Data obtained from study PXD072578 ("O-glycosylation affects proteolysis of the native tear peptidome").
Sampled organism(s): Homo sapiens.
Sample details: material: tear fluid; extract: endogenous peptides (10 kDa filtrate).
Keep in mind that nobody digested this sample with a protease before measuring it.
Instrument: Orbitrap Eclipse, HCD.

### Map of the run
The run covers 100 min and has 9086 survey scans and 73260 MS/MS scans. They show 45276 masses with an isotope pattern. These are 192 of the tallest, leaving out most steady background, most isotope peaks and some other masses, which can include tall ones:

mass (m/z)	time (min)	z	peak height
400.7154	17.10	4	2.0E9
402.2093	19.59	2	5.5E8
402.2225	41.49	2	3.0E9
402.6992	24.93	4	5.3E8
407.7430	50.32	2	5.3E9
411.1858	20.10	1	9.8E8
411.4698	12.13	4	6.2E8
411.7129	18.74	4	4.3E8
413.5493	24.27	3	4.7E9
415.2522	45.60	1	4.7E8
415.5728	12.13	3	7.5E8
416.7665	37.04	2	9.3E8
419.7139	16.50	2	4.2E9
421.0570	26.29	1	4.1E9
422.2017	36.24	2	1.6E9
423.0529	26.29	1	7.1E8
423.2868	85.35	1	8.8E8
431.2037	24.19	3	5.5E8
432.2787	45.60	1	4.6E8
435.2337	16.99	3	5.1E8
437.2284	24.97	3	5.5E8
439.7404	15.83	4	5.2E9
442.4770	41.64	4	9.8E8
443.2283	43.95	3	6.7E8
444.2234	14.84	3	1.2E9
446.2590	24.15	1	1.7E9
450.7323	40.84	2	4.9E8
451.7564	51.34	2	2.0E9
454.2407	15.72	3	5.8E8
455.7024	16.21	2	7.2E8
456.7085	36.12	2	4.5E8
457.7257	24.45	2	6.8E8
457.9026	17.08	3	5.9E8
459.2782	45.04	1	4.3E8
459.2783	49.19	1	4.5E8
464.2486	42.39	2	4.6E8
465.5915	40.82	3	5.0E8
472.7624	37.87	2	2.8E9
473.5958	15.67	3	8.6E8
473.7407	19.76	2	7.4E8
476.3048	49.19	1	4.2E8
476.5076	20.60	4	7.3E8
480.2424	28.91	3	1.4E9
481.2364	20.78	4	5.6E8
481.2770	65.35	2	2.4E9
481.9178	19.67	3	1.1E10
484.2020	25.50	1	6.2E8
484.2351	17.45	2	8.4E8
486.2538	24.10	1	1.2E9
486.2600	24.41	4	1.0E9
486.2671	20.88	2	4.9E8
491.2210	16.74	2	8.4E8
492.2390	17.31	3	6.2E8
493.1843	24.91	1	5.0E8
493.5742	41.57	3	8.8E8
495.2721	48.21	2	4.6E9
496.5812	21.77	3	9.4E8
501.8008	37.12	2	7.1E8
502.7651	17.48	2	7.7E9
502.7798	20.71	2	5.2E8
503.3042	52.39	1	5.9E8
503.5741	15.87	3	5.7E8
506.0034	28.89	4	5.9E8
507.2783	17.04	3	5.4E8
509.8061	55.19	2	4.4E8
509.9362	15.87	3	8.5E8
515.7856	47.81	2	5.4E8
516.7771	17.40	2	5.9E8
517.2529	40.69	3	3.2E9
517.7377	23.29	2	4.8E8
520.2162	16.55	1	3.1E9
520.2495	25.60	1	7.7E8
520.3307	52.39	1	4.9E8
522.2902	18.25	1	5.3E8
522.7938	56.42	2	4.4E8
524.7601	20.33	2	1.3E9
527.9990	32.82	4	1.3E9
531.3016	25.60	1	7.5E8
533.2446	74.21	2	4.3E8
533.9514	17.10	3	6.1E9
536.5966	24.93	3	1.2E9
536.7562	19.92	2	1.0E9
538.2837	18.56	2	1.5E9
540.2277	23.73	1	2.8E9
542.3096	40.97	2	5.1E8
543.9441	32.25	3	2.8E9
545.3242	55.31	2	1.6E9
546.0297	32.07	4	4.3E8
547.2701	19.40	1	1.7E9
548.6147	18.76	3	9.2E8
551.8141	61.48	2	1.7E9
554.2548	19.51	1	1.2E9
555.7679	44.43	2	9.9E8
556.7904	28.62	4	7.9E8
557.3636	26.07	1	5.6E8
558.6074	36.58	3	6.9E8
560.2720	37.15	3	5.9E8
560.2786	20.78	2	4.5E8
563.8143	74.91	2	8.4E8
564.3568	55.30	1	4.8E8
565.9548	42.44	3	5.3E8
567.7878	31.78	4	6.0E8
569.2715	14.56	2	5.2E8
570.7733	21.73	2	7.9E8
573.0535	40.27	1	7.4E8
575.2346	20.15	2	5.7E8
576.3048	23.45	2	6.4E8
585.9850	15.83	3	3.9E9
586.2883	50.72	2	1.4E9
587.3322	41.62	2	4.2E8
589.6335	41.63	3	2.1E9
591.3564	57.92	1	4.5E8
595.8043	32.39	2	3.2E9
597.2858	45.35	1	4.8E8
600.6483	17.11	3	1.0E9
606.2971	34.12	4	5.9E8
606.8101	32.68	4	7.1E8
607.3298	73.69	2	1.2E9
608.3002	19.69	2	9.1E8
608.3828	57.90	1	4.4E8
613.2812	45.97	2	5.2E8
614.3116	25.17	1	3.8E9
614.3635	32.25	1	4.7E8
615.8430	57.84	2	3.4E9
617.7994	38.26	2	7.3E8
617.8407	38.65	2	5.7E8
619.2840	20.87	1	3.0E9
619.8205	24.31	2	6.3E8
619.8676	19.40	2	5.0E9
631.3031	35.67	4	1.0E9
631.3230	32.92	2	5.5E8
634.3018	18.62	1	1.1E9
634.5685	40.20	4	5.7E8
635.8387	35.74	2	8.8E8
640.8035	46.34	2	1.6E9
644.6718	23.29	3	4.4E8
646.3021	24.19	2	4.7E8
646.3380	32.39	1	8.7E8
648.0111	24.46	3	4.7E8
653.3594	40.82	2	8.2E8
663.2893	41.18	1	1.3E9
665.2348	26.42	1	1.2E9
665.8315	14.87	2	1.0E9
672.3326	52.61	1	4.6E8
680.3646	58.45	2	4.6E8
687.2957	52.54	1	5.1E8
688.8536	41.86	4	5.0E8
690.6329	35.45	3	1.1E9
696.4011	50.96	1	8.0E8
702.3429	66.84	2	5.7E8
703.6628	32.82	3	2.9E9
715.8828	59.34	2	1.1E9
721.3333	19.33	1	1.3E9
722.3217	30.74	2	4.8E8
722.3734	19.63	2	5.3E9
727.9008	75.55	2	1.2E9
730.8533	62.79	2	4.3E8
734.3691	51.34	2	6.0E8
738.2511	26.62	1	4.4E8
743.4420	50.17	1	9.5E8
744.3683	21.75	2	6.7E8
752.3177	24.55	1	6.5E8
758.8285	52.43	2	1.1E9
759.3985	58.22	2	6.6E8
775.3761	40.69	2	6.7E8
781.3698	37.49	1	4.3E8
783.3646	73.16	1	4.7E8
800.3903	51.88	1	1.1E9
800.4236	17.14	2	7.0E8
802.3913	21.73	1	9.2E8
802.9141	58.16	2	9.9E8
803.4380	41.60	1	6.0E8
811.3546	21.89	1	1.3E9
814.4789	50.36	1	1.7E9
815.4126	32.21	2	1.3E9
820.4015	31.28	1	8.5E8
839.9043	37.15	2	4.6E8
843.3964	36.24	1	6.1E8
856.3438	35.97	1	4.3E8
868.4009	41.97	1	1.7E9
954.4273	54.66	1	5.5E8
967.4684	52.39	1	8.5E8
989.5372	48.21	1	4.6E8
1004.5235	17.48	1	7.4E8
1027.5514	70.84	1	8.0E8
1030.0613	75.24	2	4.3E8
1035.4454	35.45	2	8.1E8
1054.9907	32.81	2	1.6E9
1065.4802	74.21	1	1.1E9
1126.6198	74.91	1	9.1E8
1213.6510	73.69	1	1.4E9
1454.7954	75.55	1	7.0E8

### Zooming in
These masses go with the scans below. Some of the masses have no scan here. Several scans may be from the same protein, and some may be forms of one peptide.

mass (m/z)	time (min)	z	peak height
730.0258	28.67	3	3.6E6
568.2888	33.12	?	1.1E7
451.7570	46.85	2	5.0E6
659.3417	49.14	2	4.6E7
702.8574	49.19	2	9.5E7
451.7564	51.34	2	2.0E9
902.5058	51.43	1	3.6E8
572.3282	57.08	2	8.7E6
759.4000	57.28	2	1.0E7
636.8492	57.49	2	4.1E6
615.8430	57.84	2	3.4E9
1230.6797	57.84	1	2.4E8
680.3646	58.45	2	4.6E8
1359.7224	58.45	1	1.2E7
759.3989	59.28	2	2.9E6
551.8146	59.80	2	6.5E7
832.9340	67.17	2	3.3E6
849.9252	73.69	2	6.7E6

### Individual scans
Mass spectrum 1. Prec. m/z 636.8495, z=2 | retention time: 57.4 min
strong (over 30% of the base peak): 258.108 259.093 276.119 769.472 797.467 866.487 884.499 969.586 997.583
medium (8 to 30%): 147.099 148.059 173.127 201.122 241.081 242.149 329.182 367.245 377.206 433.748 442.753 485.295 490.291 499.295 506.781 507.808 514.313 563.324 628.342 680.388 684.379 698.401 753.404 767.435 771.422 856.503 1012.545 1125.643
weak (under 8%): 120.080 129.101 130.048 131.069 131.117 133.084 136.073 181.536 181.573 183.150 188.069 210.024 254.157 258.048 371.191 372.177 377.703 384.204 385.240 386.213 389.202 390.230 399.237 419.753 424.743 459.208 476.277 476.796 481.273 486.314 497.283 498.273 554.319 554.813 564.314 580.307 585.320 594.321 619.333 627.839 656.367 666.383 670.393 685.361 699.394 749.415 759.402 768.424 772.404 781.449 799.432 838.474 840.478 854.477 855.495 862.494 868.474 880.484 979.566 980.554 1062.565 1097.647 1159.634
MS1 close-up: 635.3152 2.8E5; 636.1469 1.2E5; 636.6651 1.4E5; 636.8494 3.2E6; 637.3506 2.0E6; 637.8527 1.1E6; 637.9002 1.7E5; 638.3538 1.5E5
Identified fragments:
m/z 148.059: y1
m/z 276.119: y2
m/z 389.202: y3
m/z 1062.565: y9
m/z 580.307: y10^2
m/z 367.245: b3
m/z 514.313: b4
m/z 698.401: b6
m/z 797.467: b7
m/z 399.237: b7^2
m/z 884.499: b8
m/z 442.753: b8^2
m/z 997.583: b9
m/z 499.295: b9^2
m/z 1125.643: b10
m/z 563.324: b10^2
m/z 130.048: y1-H2O
m/z 258.108: y2-H2O
m/z 259.093: y2-NH3
m/z 371.191: y3-H2O
m/z 372.177: y3-NH3
m/z 459.208: y4-NH3
m/z 497.283: b4-NH3
m/z 680.388: b6-H2O
m/z 390.230: b7-H2O^2
m/z 866.487: b8-H2O
m/z 433.748: b8-H2O^2
m/z 979.566: b9-H2O
m/z 980.554: b9-NH3
m/z 490.291: b9-H2O^2
m/z 554.319: b10-H2O^2
m/z 554.813: b10-NH3^2
m/z 183.150: a2
m/z 769.472: a7
m/z 856.503: a8
m/z 969.586: a9
m/z 1097.647: a10
m/z 628.342: p-NH3^2
m/z 173.127: SL-CO internal
m/z 201.122: SL internal
m/z 242.149: LQ internal
m/z 329.182: SLQ internal
m/z 684.379: PRFPSV internal
m/z 120.080: Imm-F
Putative IDs:
  LPRFPSVSLQE (99%)

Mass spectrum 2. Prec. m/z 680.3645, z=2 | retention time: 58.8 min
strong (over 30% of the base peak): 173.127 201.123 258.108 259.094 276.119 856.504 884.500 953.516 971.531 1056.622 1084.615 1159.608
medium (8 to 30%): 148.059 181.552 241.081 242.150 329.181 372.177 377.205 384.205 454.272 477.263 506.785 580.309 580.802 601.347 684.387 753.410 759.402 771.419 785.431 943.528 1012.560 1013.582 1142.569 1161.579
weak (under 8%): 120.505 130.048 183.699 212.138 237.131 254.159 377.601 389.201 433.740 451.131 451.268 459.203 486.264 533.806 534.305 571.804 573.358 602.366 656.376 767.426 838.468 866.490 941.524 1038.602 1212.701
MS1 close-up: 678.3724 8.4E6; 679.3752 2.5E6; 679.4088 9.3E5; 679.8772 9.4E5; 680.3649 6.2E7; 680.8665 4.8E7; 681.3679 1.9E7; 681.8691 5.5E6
Compared with scan 1, the neutral mass is about 87.03 Da heavier. The peaks in common include scan 1's y1, y2, y3 and y10^2. Shifted by that mass: that scan's b3 to 454.272 (b4 here), b4 to 601.347 (b5 here), b6 to 785.431 (b7 here), b7 to 884.500 (b8 here), b8 to 971.531 (b9 here).
Identified fragments:
m/z 148.059: y1
m/z 276.119: y2
m/z 389.201: y3
m/z 1159.608: y10
m/z 580.309: y10^2
m/z 201.123: b2
m/z 454.272: b4
m/z 601.347: b5
m/z 785.431: b7
m/z 884.500: b8
m/z 971.531: b9
m/z 486.264: b9^2
m/z 1084.615: b10
m/z 130.048: y1-H2O
m/z 258.108: y2-H2O
m/z 259.094: y2-NH3
m/z 372.177: y3-NH3
m/z 459.203: y4-NH3
m/z 1142.569: y10-NH3
m/z 767.426: b7-H2O
m/z 866.490: b8-H2O
m/z 953.516: b9-H2O
m/z 477.263: b9-H2O^2
m/z 533.806: b10-H2O^2
m/z 534.305: b10-NH3^2
m/z 173.127: a2
m/z 856.504: a8
m/z 1056.622: a10
m/z 242.150: LQ internal
m/z 254.159: PR internal
m/z 329.181: SLQ internal
m/z 684.387: PRFPSV internal
Putative IDs:
  SLPRFPSVSLQE (99%)

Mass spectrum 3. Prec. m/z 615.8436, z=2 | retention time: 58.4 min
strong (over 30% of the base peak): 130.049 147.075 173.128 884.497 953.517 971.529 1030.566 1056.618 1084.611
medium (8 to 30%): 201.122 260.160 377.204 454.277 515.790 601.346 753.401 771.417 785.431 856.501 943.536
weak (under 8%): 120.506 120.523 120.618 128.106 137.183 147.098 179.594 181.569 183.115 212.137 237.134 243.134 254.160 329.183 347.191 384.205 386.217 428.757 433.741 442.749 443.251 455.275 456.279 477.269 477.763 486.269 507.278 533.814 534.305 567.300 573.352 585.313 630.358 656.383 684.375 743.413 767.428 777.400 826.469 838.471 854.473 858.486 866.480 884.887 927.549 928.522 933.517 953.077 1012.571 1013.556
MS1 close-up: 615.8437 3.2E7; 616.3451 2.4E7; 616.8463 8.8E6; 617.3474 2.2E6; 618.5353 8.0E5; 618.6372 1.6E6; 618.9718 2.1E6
Against scan 2, this peptide measures about 129.04 Da lighter. Recurring here: scan 2's b2, b4, b5, b7, b8, b9, b9^2 and b10. Shifted by that mass, divided by the ion's charge: scan 2's y2 to 147.075 (y1 here), y3 to 260.160 (y2 here), y10 to 1030.566 (y9 here), y10^2 to 515.790 (y9^2 here).
Identified fragments:
m/z 147.075: y1
m/z 260.160: y2
m/z 347.191: y3
m/z 777.400: y7
m/z 933.517: y8
m/z 1030.566: y9
m/z 515.790: y9^2
m/z 201.122: b2
m/z 454.277: b4
m/z 601.346: b5
m/z 785.431: b7
m/z 884.497: b8
m/z 442.749: b8^2
m/z 971.529: b9
m/z 486.269: b9^2
m/z 1084.611: b10
m/z 130.049: y1-NH3
m/z 243.134: y2-NH3
m/z 329.183: y3-H2O
m/z 1012.571: y9-H2O
m/z 1013.556: y9-NH3
m/z 507.278: y9-NH3^2
m/z 183.115: b2-H2O
m/z 767.428: b7-H2O
m/z 866.480: b8-H2O
m/z 433.741: b8-H2O^2
m/z 953.517: b9-H2O
m/z 477.269: b9-H2O^2
m/z 477.763: b9-NH3^2
m/z 533.814: b10-H2O^2
m/z 534.305: b10-NH3^2
m/z 173.128: a2
m/z 573.352: a5
m/z 856.501: a8
m/z 943.536: a9
m/z 1056.618: a10
m/z 254.160: PR internal
m/z 585.313: PRFPS internal
Putative IDs:
  SLPRFPSVSLQ (99%)

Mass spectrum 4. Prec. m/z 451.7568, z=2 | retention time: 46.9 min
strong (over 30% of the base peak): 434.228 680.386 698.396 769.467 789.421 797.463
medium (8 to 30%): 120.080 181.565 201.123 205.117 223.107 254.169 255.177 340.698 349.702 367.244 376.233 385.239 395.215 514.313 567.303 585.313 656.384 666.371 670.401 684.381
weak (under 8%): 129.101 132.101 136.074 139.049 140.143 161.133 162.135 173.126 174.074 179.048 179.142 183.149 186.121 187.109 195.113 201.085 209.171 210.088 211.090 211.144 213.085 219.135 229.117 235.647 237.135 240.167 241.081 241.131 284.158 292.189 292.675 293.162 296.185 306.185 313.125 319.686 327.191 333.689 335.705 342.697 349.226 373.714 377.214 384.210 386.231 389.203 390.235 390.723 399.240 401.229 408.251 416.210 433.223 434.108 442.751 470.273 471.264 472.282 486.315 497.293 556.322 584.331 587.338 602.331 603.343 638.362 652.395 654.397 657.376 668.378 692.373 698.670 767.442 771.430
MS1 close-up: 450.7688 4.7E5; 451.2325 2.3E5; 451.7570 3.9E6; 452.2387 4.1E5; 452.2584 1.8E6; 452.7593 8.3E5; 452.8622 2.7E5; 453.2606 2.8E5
Compared with scan 1, the neutral mass is about 370.19 Da lighter. Recurring here: that scan's b3, b4, b6, b7 and b7^2. Moved by the same mass, divided by the ion's charge: that scan's y9 to 692.373 (y6 here), y10^2 to 395.215 (y7^2 here).
Identified fragments:
m/z 205.117: y2
m/z 389.203: y4
m/z 692.373: y6
m/z 789.421: y7
m/z 395.215: y7^2
m/z 211.144: b2
m/z 367.244: b3
m/z 514.313: b4
m/z 306.185: b5^2
m/z 698.396: b6
m/z 349.702: b6^2
m/z 797.463: b7
m/z 399.240: b7^2
m/z 187.109: y2-H2O
m/z 680.386: b6-H2O
m/z 340.698: b6-H2O^2
m/z 390.235: b7-H2O^2
m/z 390.723: b7-NH3^2
m/z 183.149: a2
m/z 486.315: a4
m/z 670.401: a6
m/z 769.467: a7
m/z 442.751: p-H2O^2
m/z 284.158: PSV internal
m/z 401.229: PRF internal
m/z 585.313: PRFPS internal
m/z 684.381: PRFPSV internal
m/z 120.080: Imm-F
Putative IDs:
  LPRFPSVS (95%)

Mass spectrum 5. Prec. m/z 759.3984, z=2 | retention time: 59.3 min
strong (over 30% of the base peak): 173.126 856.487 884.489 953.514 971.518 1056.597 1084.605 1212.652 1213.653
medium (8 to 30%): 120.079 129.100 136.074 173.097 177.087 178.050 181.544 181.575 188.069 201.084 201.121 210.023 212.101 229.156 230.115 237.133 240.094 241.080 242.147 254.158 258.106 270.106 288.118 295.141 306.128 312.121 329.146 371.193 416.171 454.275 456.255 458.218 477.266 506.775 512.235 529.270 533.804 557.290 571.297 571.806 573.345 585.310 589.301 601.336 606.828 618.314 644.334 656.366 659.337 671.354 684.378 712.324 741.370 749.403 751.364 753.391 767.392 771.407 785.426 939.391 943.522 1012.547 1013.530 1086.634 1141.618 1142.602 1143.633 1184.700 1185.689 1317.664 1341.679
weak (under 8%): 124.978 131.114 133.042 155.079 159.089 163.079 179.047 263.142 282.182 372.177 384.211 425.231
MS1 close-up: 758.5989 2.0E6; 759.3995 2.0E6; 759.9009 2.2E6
Compared with scan 2, the neutral mass is about 158.07 Da heavier. Shared peaks include that scan's b2, b4, b5, b7, b8, b9 and b10. Moved by the same mass, divided by the ion's charge: that scan's y1 to 306.128 (y3 here), y10 to 1317.664 (y12 here), y10^2 to 659.337 (y12^2 here).
Identified fragments:
m/z 177.087: y2
m/z 306.128: y3
m/z 1317.664: y12
m/z 659.337: y12^2
m/z 201.121: b2
m/z 454.275: b4
m/z 601.336: b5
m/z 785.426: b7
m/z 884.489: b8
m/z 971.518: b9
m/z 1084.605: b10
m/z 1212.652: b11
m/z 606.828: b11^2
m/z 671.354: b12^2
m/z 288.118: y3-H2O
m/z 416.171: y4-H2O
m/z 384.211: b7-H2O^2
m/z 953.514: b9-H2O
m/z 477.266: b9-H2O^2
m/z 533.804: b10-H2O^2
m/z 173.126: a2
m/z 573.345: a5
m/z 943.522: a9
m/z 458.218: SLQE internal
m/z 585.310: PRFPS internal
m/z 684.378: PRFPSV internal
m/z 120.079: Imm-F
m/z 1213.653: b11 iso1
Putative IDs:
  SLPRFPSVSLQEAS (99%)

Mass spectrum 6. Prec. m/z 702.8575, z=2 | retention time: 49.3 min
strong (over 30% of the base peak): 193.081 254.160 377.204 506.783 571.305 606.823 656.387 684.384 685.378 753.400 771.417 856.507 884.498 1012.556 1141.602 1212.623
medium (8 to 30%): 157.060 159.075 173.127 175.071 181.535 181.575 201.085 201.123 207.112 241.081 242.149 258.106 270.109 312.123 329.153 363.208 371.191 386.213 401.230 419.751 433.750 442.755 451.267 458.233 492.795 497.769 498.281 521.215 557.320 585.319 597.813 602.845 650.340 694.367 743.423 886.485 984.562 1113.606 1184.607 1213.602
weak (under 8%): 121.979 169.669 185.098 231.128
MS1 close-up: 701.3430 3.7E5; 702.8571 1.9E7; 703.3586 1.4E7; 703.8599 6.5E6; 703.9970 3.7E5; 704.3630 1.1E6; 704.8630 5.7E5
Identified fragments:
m/z 193.081: y2
m/z 521.215: y5
m/z 254.160: b2
m/z 401.230: b3
m/z 498.281: b4
m/z 585.319: b5
m/z 684.384: b6
m/z 771.417: b7
m/z 386.213: b7^2
m/z 884.498: b8
m/z 442.755: b8^2
m/z 1012.556: b9
m/z 506.783: b9^2
m/z 1141.602: b10
m/z 571.305: b10^2
m/z 1212.623: b11
m/z 606.823: b11^2
m/z 650.340: b12^2
m/z 175.071: y2-H2O
m/z 753.400: b7-H2O
m/z 377.204: b7-H2O^2
m/z 433.750: b8-H2O^2
m/z 597.813: b11-H2O^2
m/z 557.320: a5
m/z 656.387: a6
m/z 743.423: a7
m/z 856.507: a8
m/z 984.562: a9
m/z 1113.606: a10
m/z 159.075: AS internal
m/z 173.127: SL-CO internal
m/z 201.085: EA internal
m/z 201.123: SL internal
m/z 242.149: LQ internal
m/z 258.106: QE internal
m/z 371.191: LQE internal
Putative IDs:
  PRFPSVSLQEASS (99%)

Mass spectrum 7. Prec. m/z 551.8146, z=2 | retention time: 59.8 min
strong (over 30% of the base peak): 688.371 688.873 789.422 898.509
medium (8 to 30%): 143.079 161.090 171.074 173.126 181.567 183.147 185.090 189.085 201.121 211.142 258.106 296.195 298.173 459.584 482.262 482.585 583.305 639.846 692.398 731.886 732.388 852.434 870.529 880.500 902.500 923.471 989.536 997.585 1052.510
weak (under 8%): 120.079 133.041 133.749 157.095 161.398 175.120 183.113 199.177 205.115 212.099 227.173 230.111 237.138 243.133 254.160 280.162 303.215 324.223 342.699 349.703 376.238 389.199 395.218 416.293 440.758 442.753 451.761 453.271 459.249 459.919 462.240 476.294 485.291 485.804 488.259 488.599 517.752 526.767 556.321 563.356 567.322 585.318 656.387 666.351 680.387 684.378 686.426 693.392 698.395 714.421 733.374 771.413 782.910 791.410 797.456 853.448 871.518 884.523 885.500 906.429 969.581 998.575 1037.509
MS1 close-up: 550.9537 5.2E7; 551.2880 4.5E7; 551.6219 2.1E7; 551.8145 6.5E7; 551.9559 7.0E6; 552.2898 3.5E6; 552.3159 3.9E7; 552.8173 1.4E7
Compared with scan 4, the neutral mass is about 200.12 Da heavier. The peaks in common include scan 4's y2, y4, y7 and y7^2. Moved by the same mass: scan 4's b4 to 714.421 (b6 here), b6 to 898.509 (b8 here), b7 to 997.585 (b9 here).
Identified fragments:
m/z 205.115: y2
m/z 389.199: y4
m/z 789.422: y7
m/z 395.218: y7^2
m/z 902.500: y8
m/z 451.761: y8^2
m/z 989.536: y9
m/z 201.121: b2
m/z 714.421: b6
m/z 898.509: b8
m/z 997.585: b9
m/z 771.413: y7-H2O
m/z 885.500: y8-NH3
m/z 442.753: y8-H2O^2
m/z 183.113: b2-H2O
m/z 296.195: b3-H2O
m/z 880.500: b8-H2O
m/z 440.758: b8-H2O^2
m/z 173.126: a2
m/z 686.426: a6
m/z 969.581: a9
m/z 280.162: SLP-H2O internal
m/z 298.173: SLP internal
m/z 488.259: RFPS internal
m/z 684.378: PRFPSV internal
m/z 120.079: Imm-F
Putative IDs:
  LSLPRFPSVS (99%)
Probably co-isolated: STSPLLEAC(cam)EFLRK [z=3] - b2 189.085, y2 303.215, y3 416.293, y6 852.434, y7 923.471, y8 1052.510

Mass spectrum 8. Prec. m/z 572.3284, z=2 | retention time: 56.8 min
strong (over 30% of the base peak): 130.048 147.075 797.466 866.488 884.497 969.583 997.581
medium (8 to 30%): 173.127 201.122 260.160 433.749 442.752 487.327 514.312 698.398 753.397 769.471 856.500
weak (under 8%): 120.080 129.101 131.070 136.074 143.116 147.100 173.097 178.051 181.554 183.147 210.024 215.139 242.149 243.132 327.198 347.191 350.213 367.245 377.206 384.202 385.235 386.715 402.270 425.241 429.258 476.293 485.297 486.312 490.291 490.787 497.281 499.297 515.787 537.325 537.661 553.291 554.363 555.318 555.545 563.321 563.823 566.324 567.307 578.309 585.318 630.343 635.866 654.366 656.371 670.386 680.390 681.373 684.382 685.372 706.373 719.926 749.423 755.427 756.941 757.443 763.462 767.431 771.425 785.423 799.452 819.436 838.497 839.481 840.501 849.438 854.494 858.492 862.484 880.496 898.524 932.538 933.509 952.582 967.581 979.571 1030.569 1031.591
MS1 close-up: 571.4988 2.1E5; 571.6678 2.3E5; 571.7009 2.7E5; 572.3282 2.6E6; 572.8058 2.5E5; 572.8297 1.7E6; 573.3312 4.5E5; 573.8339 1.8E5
Compared with scan 3, this peptide measures about 87.03 Da lighter. Recurring here: scan 3's y1, y2, y3, y8, y9 and y9^2. Moved by the same mass: scan 3's b4 to 367.245 (b3 here), b5 to 514.312 (b4 here), b7 to 698.398 (b6 here), b8 to 797.466 (b7 here), b9 to 884.497 (b8 here).
Identified fragments:
m/z 147.075: y1
m/z 260.160: y2
m/z 347.191: y3
m/z 630.343: y6
m/z 933.509: y8
m/z 1030.569: y9
m/z 515.787: y9^2
m/z 367.245: b3
m/z 514.312: b4
m/z 698.398: b6
m/z 797.466: b7
m/z 884.497: b8
m/z 442.752: b8^2
m/z 997.581: b9
m/z 499.297: b9^2
m/z 130.048: y1-NH3
m/z 242.149: y2-H2O
m/z 243.132: y2-NH3
m/z 350.213: b3-NH3
m/z 497.281: b4-NH3
m/z 680.390: b6-H2O
m/z 681.373: b6-NH3
m/z 866.488: b8-H2O
m/z 433.749: b8-H2O^2
m/z 979.571: b9-H2O
m/z 490.291: b9-H2O^2
m/z 490.787: b9-NH3^2
m/z 183.147: a2
m/z 769.471: a7
m/z 856.500: a8
m/z 969.583: a9
m/z 563.321: p-H2O^2
m/z 173.127: SL-CO internal
m/z 201.122: SL internal
m/z 585.318: PRFPS internal
m/z 684.382: PRFPSV internal
m/z 120.080: Imm-F
m/z 563.823: p-H2O^2 iso1
Putative IDs:
  LPRFPSVSLQ (99%)

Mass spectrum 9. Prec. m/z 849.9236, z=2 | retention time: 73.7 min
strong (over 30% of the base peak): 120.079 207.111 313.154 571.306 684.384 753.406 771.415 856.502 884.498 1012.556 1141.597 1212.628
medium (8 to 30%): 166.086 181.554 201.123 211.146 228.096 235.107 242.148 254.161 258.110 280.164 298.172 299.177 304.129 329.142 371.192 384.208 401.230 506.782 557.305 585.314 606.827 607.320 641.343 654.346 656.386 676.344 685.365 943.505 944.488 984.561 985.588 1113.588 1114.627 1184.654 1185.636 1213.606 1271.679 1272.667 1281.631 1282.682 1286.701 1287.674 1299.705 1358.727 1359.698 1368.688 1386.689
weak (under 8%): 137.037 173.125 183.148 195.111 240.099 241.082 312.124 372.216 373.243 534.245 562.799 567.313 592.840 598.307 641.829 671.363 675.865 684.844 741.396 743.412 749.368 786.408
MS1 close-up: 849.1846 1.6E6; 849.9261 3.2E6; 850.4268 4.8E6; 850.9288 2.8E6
Compared with scan 6, this peptide measures about 294.13 Da heavier. Shared peaks include scan 6's b7, b8, b9, b9^2, b10, b10^2, b11 and b11^2.
Identified fragments:
m/z 166.086: y1
m/z 313.154: y2
m/z 254.161: b2
m/z 401.230: b3
m/z 585.314: b5
m/z 684.384: b6
m/z 771.415: b7
m/z 884.498: b8
m/z 1012.556: b9
m/z 506.782: b9^2
m/z 1141.597: b10
m/z 571.306: b10^2
m/z 1212.628: b11
m/z 606.827: b11^2
m/z 1386.689: b13
m/z 384.208: b3-NH3
m/z 753.406: b7-H2O
m/z 562.799: b10-NH3^2
m/z 598.307: b11-NH3^2
m/z 641.829: b12-NH3^2
m/z 1368.688: b13-H2O
m/z 684.844: b13-H2O^2
m/z 656.386: a6
m/z 856.502: a8
m/z 984.561: a9
m/z 201.123: SL internal
m/z 207.111: SF-CO internal
m/z 235.107: SF internal
m/z 240.099: QE-H2O internal
m/z 242.148: LQ internal
m/z 258.110: QE internal
m/z 371.192: LQE internal
m/z 120.079: Imm-F
Putative IDs:
  PRFPSVSLQEASSFF (99%)

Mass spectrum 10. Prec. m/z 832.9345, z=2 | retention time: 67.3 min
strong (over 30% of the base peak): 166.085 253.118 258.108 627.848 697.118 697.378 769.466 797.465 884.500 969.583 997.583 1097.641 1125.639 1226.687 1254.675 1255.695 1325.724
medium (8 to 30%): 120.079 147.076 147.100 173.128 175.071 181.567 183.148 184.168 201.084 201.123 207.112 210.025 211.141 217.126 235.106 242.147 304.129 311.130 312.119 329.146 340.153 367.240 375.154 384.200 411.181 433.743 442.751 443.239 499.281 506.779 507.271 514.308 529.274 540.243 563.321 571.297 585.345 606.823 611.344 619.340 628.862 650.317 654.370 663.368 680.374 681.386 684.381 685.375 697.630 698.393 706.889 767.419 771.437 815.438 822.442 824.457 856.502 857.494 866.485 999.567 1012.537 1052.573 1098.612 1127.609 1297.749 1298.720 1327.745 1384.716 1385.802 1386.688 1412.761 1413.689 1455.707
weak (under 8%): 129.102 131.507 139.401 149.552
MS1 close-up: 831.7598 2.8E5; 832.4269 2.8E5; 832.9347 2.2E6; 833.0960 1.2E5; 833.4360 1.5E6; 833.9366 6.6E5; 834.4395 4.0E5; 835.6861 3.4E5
Compared with scan 1, this peptide measures about 392.17 Da heavier. The peaks in common include that scan's b4, b6, b7, b8, b8^2, b9, b10 and b10^2.
Identified fragments:
m/z 166.085: y1
m/z 253.118: y2
m/z 340.153: y3
m/z 411.181: y4
m/z 211.141: b2
m/z 367.240: b3
m/z 514.308: b4
m/z 698.393: b6
m/z 797.465: b7
m/z 884.500: b8
m/z 442.751: b8^2
m/z 997.583: b9
m/z 1125.639: b10
m/z 563.321: b10^2
m/z 1254.675: b11
m/z 627.848: b11^2
m/z 1325.724: b12
m/z 663.368: b12^2
m/z 1412.761: b13
m/z 706.889: b13^2
m/z 235.106: y2-H2O
m/z 866.485: b8-H2O
m/z 433.743: b8-H2O^2
m/z 619.340: b11-NH3^2
m/z 654.370: b12-H2O^2
m/z 183.148: a2
m/z 769.466: a7
m/z 856.502: a8
m/z 969.583: a9
m/z 1097.641: a10
m/z 1226.687: a11
m/z 147.076: SS-CO internal
m/z 173.128: SL-CO internal
m/z 175.071: SS internal
m/z 201.123: SL internal
m/z 258.108: QE internal
m/z 329.146: QEA internal
m/z 684.381: PRFPSV internal
m/z 120.079: Imm-F
Putative IDs:
  LPRFPSVSLQEASSF (99%)

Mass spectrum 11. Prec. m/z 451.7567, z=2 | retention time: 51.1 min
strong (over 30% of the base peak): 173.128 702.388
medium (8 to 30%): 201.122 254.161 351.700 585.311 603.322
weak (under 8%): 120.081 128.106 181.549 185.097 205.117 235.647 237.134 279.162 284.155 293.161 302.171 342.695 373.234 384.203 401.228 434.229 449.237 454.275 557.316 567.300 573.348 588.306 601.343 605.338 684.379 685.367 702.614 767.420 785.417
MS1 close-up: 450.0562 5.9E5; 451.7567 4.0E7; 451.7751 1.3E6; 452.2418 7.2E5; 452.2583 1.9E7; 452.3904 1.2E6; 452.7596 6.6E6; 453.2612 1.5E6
Compared with scan 3, the neutral mass is about 328.17 Da lighter. Recurring here: that scan's b2, b4 and b5. Moved by the same mass, divided by the ion's charge: scan 3's y7 to 449.237 (y4 here), y8 to 605.338 (y5 here), y9 to 702.388 (y6 here), y9^2 to 351.700 (y6^2 here).
Identified fragments:
m/z 205.117: y2
m/z 302.171: y3
m/z 449.237: y4
m/z 605.338: y5
m/z 702.388: y6
m/z 351.700: y6^2
m/z 201.122: b2
m/z 454.275: b4
m/z 601.343: b5
m/z 588.306: y5-NH3
m/z 684.379: y6-H2O
m/z 685.367: y6-NH3
m/z 342.695: y6-H2O^2
m/z 767.420: b7-H2O
m/z 173.128: a2
m/z 573.348: a5
m/z 254.161: PR internal
m/z 401.228: PRF internal
m/z 585.311: PRFPS internal
m/z 120.081: Imm-F
Putative IDs:
  SLPRFPSV (99%)

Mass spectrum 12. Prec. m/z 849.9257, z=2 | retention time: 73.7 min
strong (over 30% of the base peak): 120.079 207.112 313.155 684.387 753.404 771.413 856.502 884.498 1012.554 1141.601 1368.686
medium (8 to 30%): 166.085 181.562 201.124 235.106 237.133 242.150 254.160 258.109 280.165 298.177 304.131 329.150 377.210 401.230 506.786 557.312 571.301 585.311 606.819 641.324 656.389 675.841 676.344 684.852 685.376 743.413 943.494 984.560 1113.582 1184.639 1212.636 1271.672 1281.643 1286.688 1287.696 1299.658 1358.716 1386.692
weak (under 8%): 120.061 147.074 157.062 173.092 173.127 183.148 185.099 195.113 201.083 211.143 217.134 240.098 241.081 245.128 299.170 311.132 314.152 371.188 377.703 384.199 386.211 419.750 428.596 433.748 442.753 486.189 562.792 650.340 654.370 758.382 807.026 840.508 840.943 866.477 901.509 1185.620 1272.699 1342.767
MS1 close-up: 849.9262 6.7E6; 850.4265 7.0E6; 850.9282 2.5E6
Same precursor as scan 9 and at about the same time. Shared peaks include scan 9's b9^2, b10, b10^2, b11, b11^2, b13, y1 and y2.
Identified fragments:
m/z 166.085: y1
m/z 313.155: y2
m/z 254.160: b2
m/z 401.230: b3
m/z 585.311: b5
m/z 684.387: b6
m/z 771.413: b7
m/z 386.211: b7^2
m/z 884.498: b8
m/z 442.753: b8^2
m/z 1012.554: b9
m/z 506.786: b9^2
m/z 1141.601: b10
m/z 571.301: b10^2
m/z 1212.636: b11
m/z 606.819: b11^2
m/z 1299.658: b12
m/z 650.340: b12^2
m/z 1386.692: b13
m/z 237.133: b2-NH3
m/z 384.199: b3-NH3
m/z 753.404: b7-H2O
m/z 377.210: b7-H2O^2
m/z 377.703: b7-NH3^2
m/z 866.477: b8-H2O
m/z 433.748: b8-H2O^2
m/z 562.792: b10-NH3^2
m/z 1281.643: b12-H2O
m/z 641.324: b12-H2O^2
m/z 1368.686: b13-H2O
m/z 684.852: b13-H2O^2
m/z 758.382: b14-H2O^2
m/z 656.389: a6
m/z 856.502: a8
m/z 984.560: a9
m/z 1184.639: a11
m/z 1271.672: a12
m/z 173.127: SL-CO internal
m/z 201.124: SL internal
m/z 207.112: SF-CO internal
m/z 217.134: FP-CO internal
m/z 235.106: SF internal
m/z 240.098: QE-H2O internal
m/z 242.150: LQ internal
m/z 245.128: FP internal
m/z 258.109: QE internal
m/z 120.079: Imm-F
Putative IDs:
  PRFPSVSLQEASSFF (99%)

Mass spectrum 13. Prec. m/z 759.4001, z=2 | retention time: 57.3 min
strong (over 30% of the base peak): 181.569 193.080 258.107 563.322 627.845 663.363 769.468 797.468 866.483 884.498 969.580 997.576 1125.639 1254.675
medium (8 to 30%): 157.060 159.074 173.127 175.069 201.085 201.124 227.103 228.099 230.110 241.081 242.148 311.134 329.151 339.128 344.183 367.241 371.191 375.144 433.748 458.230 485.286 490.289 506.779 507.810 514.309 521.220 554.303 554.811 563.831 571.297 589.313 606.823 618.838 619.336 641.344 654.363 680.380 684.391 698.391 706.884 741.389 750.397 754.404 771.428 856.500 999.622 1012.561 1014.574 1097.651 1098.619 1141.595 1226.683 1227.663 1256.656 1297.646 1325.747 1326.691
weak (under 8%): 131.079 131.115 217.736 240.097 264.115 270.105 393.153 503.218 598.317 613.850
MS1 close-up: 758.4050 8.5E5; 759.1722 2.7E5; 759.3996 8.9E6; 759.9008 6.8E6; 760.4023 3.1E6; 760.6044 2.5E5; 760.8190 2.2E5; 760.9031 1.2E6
Compared with scan 6, the neutral mass is about 113.09 Da heavier. Recurring here: scan 6's y2 and y5. Shifted by that mass: scan 6's b2 to 367.241 (b3 here), b3 to 514.309 (b4 here), b5 to 698.391 (b6 here), b6 to 797.468 (b7 here), b7 to 884.498 (b8 here).
Identified fragments:
m/z 193.080: y2
m/z 264.115: y3
m/z 521.220: y5
m/z 367.241: b3
m/z 514.309: b4
m/z 698.391: b6
m/z 797.468: b7
m/z 884.498: b8
m/z 997.576: b9
m/z 1125.639: b10
m/z 563.322: b10^2
m/z 1254.675: b11
m/z 627.845: b11^2
m/z 1325.747: b12
m/z 663.363: b12^2
m/z 706.884: b13^2
m/z 175.069: y2-H2O
m/z 375.144: y4-H2O
m/z 503.218: y5-H2O
m/z 680.380: b6-H2O
m/z 866.483: b8-H2O
m/z 433.748: b8-H2O^2
m/z 490.289: b9-H2O^2
m/z 554.811: b10-NH3^2
m/z 618.838: b11-H2O^2
m/z 619.336: b11-NH3^2
m/z 654.363: b12-H2O^2
m/z 769.468: a7
m/z 856.500: a8
m/z 969.580: a9
m/z 1226.683: a11
m/z 750.397: p-H2O^2
m/z 159.074: AS internal
m/z 173.127: SL-CO internal
m/z 201.085: EA internal
m/z 201.124: SL internal
m/z 240.097: QE-H2O internal
m/z 242.148: LQ internal
m/z 258.107: QE internal
m/z 371.191: LQE internal
Putative IDs:
  LPRFPSVSLQEASS (99%)

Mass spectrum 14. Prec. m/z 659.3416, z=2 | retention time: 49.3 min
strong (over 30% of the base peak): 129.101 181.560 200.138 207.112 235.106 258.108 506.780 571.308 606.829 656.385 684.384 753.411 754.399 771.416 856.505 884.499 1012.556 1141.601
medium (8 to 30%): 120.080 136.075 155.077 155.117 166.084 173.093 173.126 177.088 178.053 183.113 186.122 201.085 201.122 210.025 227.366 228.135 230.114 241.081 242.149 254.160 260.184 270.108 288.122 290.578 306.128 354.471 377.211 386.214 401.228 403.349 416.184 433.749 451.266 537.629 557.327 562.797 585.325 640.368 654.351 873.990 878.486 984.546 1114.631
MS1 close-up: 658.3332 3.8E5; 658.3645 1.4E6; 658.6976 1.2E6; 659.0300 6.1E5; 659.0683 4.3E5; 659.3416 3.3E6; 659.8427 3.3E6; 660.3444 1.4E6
Compared with scan 6, the neutral mass is about 87.03 Da lighter. Recurring here: scan 6's b7, b7^2, b8, b9, b9^2, b10, b10^2 and b11^2.
Identified fragments:
m/z 177.088: y2
m/z 306.128: y3
m/z 254.160: b2
m/z 401.228: b3
m/z 585.325: b5
m/z 684.384: b6
m/z 771.416: b7
m/z 386.214: b7^2
m/z 884.499: b8
m/z 1012.556: b9
m/z 506.780: b9^2
m/z 1141.601: b10
m/z 571.308: b10^2
m/z 606.829: b11^2
m/z 288.122: y3-H2O
m/z 416.184: y4-H2O
m/z 753.411: b7-H2O
m/z 754.399: b7-NH3
m/z 377.211: b7-H2O^2
m/z 433.749: b8-H2O^2
m/z 562.797: b10-NH3^2
m/z 656.385: a6
m/z 856.505: a8
m/z 183.113: SL-H2O internal
m/z 201.122: SL internal
m/z 230.114: QE-CO internal
m/z 242.149: LQ internal
m/z 258.108: QE internal
m/z 120.080: Imm-F
Putative IDs:
  PRFPSVSLQEAS (99%)

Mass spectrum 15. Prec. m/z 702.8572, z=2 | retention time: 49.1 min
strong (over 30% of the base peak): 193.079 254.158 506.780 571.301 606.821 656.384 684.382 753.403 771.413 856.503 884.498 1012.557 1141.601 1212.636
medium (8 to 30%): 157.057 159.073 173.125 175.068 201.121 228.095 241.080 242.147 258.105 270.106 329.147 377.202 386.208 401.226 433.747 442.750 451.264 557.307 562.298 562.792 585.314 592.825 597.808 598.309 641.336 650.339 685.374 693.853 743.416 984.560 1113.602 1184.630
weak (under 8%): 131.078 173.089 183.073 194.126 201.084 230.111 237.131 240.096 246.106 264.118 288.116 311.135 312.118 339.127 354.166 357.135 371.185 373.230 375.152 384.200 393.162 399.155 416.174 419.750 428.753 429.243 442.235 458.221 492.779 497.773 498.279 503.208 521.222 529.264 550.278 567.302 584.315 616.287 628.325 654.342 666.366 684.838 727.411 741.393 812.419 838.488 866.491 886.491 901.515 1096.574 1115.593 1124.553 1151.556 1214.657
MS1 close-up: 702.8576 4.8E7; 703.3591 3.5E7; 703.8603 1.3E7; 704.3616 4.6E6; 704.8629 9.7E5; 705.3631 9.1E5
The same precursor as scan 6 and at about the same time. Recurring here: that scan's b9^2, b10, b10^2, b11, b11^2, b12^2, y2 and y5.
Identified fragments:
m/z 193.079: y2
m/z 264.118: y3
m/z 393.162: y4
m/z 521.222: y5
m/z 1151.556: y11
m/z 654.342: y12^2
m/z 254.158: b2
m/z 401.226: b3
m/z 498.279: b4
m/z 585.314: b5
m/z 684.382: b6
m/z 771.413: b7
m/z 386.208: b7^2
m/z 884.498: b8
m/z 442.750: b8^2
m/z 1012.557: b9
m/z 506.780: b9^2
m/z 1141.601: b10
m/z 571.301: b10^2
m/z 1212.636: b11
m/z 606.821: b11^2
m/z 650.339: b12^2
m/z 175.068: y2-H2O
m/z 246.106: y3-H2O
m/z 375.152: y4-H2O
m/z 503.208: y5-H2O
m/z 616.287: y6-H2O
m/z 237.131: b2-NH3
m/z 384.200: b3-NH3
m/z 567.302: b5-H2O
m/z 666.366: b6-H2O
m/z 753.403: b7-H2O
m/z 377.202: b7-H2O^2
m/z 866.491: b8-H2O
m/z 433.747: b8-H2O^2
m/z 497.773: b9-H2O^2
m/z 562.298: b10-H2O^2
m/z 562.792: b10-NH3^2
m/z 597.808: b11-H2O^2
m/z 598.309: b11-NH3^2
m/z 641.336: b12-H2O^2
m/z 373.230: a3
m/z 656.384: a6
m/z 743.416: a7
m/z 856.503: a8
m/z 984.560: a9
m/z 1113.602: a10
m/z 693.853: p-H2O^2
m/z 201.121: SL internal
m/z 242.147: LQ internal
m/z 311.135: QEA-H2O internal
m/z 329.147: QEA internal
m/z 416.174: QEAS internal
m/z 458.221: SLQE internal
Putative IDs:
  PRFPSVSLQEASS (99%)

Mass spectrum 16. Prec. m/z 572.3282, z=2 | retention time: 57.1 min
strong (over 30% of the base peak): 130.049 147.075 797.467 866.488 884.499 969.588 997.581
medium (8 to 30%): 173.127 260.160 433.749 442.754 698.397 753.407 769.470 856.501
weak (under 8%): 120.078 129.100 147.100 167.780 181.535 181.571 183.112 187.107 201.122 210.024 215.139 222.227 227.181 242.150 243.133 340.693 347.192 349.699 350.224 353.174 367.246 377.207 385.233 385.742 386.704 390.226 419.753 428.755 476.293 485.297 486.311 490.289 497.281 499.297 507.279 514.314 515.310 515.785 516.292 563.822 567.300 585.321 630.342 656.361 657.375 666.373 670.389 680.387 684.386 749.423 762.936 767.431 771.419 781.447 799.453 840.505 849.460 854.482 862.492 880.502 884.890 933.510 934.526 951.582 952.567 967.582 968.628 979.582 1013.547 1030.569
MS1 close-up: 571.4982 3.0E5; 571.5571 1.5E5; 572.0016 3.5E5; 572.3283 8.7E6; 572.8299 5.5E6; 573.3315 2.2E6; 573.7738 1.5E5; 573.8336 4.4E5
The same precursor as scan 8 and at about the same time. Shared peaks include scan 8's b9^2, y1, y2, y3, y6, y8, y9 and y9^2.
Identified fragments:
m/z 147.075: y1
m/z 260.160: y2
m/z 347.192: y3
m/z 630.342: y6
m/z 933.510: y8
m/z 1030.569: y9
m/z 515.785: y9^2
m/z 367.246: b3
m/z 514.314: b4
m/z 698.397: b6
m/z 349.699: b6^2
m/z 797.467: b7
m/z 884.499: b8
m/z 442.754: b8^2
m/z 997.581: b9
m/z 499.297: b9^2
m/z 130.049: y1-NH3
m/z 242.150: y2-H2O
m/z 243.133: y2-NH3
m/z 1013.547: y9-NH3
m/z 507.279: y9-NH3^2
m/z 350.224: b3-NH3
m/z 497.281: b4-NH3
m/z 680.387: b6-H2O
m/z 340.693: b6-H2O^2
m/z 390.226: b7-H2O^2
m/z 866.488: b8-H2O
m/z 433.749: b8-H2O^2
m/z 979.582: b9-H2O
m/z 490.289: b9-H2O^2
m/z 769.470: a7
m/z 856.501: a8
m/z 969.588: a9
m/z 563.822: p-NH3^2
m/z 173.127: SL-CO internal
m/z 183.112: SL-H2O internal
m/z 187.107: SV internal
m/z 201.122: SL internal
m/z 684.386: PRFPSV internal
m/z 120.078: Imm-F
m/z 516.292: y9^2 iso1
Putative IDs:
  LPRFPSVSLQ (99%)

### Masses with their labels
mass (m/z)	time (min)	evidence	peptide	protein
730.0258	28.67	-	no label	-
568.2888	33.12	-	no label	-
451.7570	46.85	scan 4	LPRFPSVS	PRR4
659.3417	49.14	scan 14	PRFPSVSLQEAS	PRR4
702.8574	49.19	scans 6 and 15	PRFPSVSLQEASS	PRR4
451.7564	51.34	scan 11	SLPRFPSV	PRR4
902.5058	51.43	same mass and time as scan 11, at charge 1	SLPRFPSV	PRR4
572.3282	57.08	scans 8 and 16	LPRFPSVSLQ	PRR4
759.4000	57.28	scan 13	LPRFPSVSLQEASS	PRR4
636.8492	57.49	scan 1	LPRFPSVSLQE	PRR4
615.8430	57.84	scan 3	SLPRFPSVSLQ	PRR4
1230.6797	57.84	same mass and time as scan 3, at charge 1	SLPRFPSVSLQ	PRR4
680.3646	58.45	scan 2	SLPRFPSVSLQE	PRR4
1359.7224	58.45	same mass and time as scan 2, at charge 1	SLPRFPSVSLQE	PRR4
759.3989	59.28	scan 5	SLPRFPSVSLQEAS	PRR4
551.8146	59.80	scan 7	LSLPRFPSVS	PRR4
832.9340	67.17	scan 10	LPRFPSVSLQEASSF	PRR4
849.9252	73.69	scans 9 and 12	PRFPSVSLQEASSFF	PRR4

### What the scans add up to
- Scans 1, 2, 3, 4, 5, 6, 7, 8, 9, 10, 11, 12, 13, 14, 15 and 16: 13 peptides of Proline-rich protein 4 (PRR4, Q16378). These scans cover residues 102-119 of its 134 residues.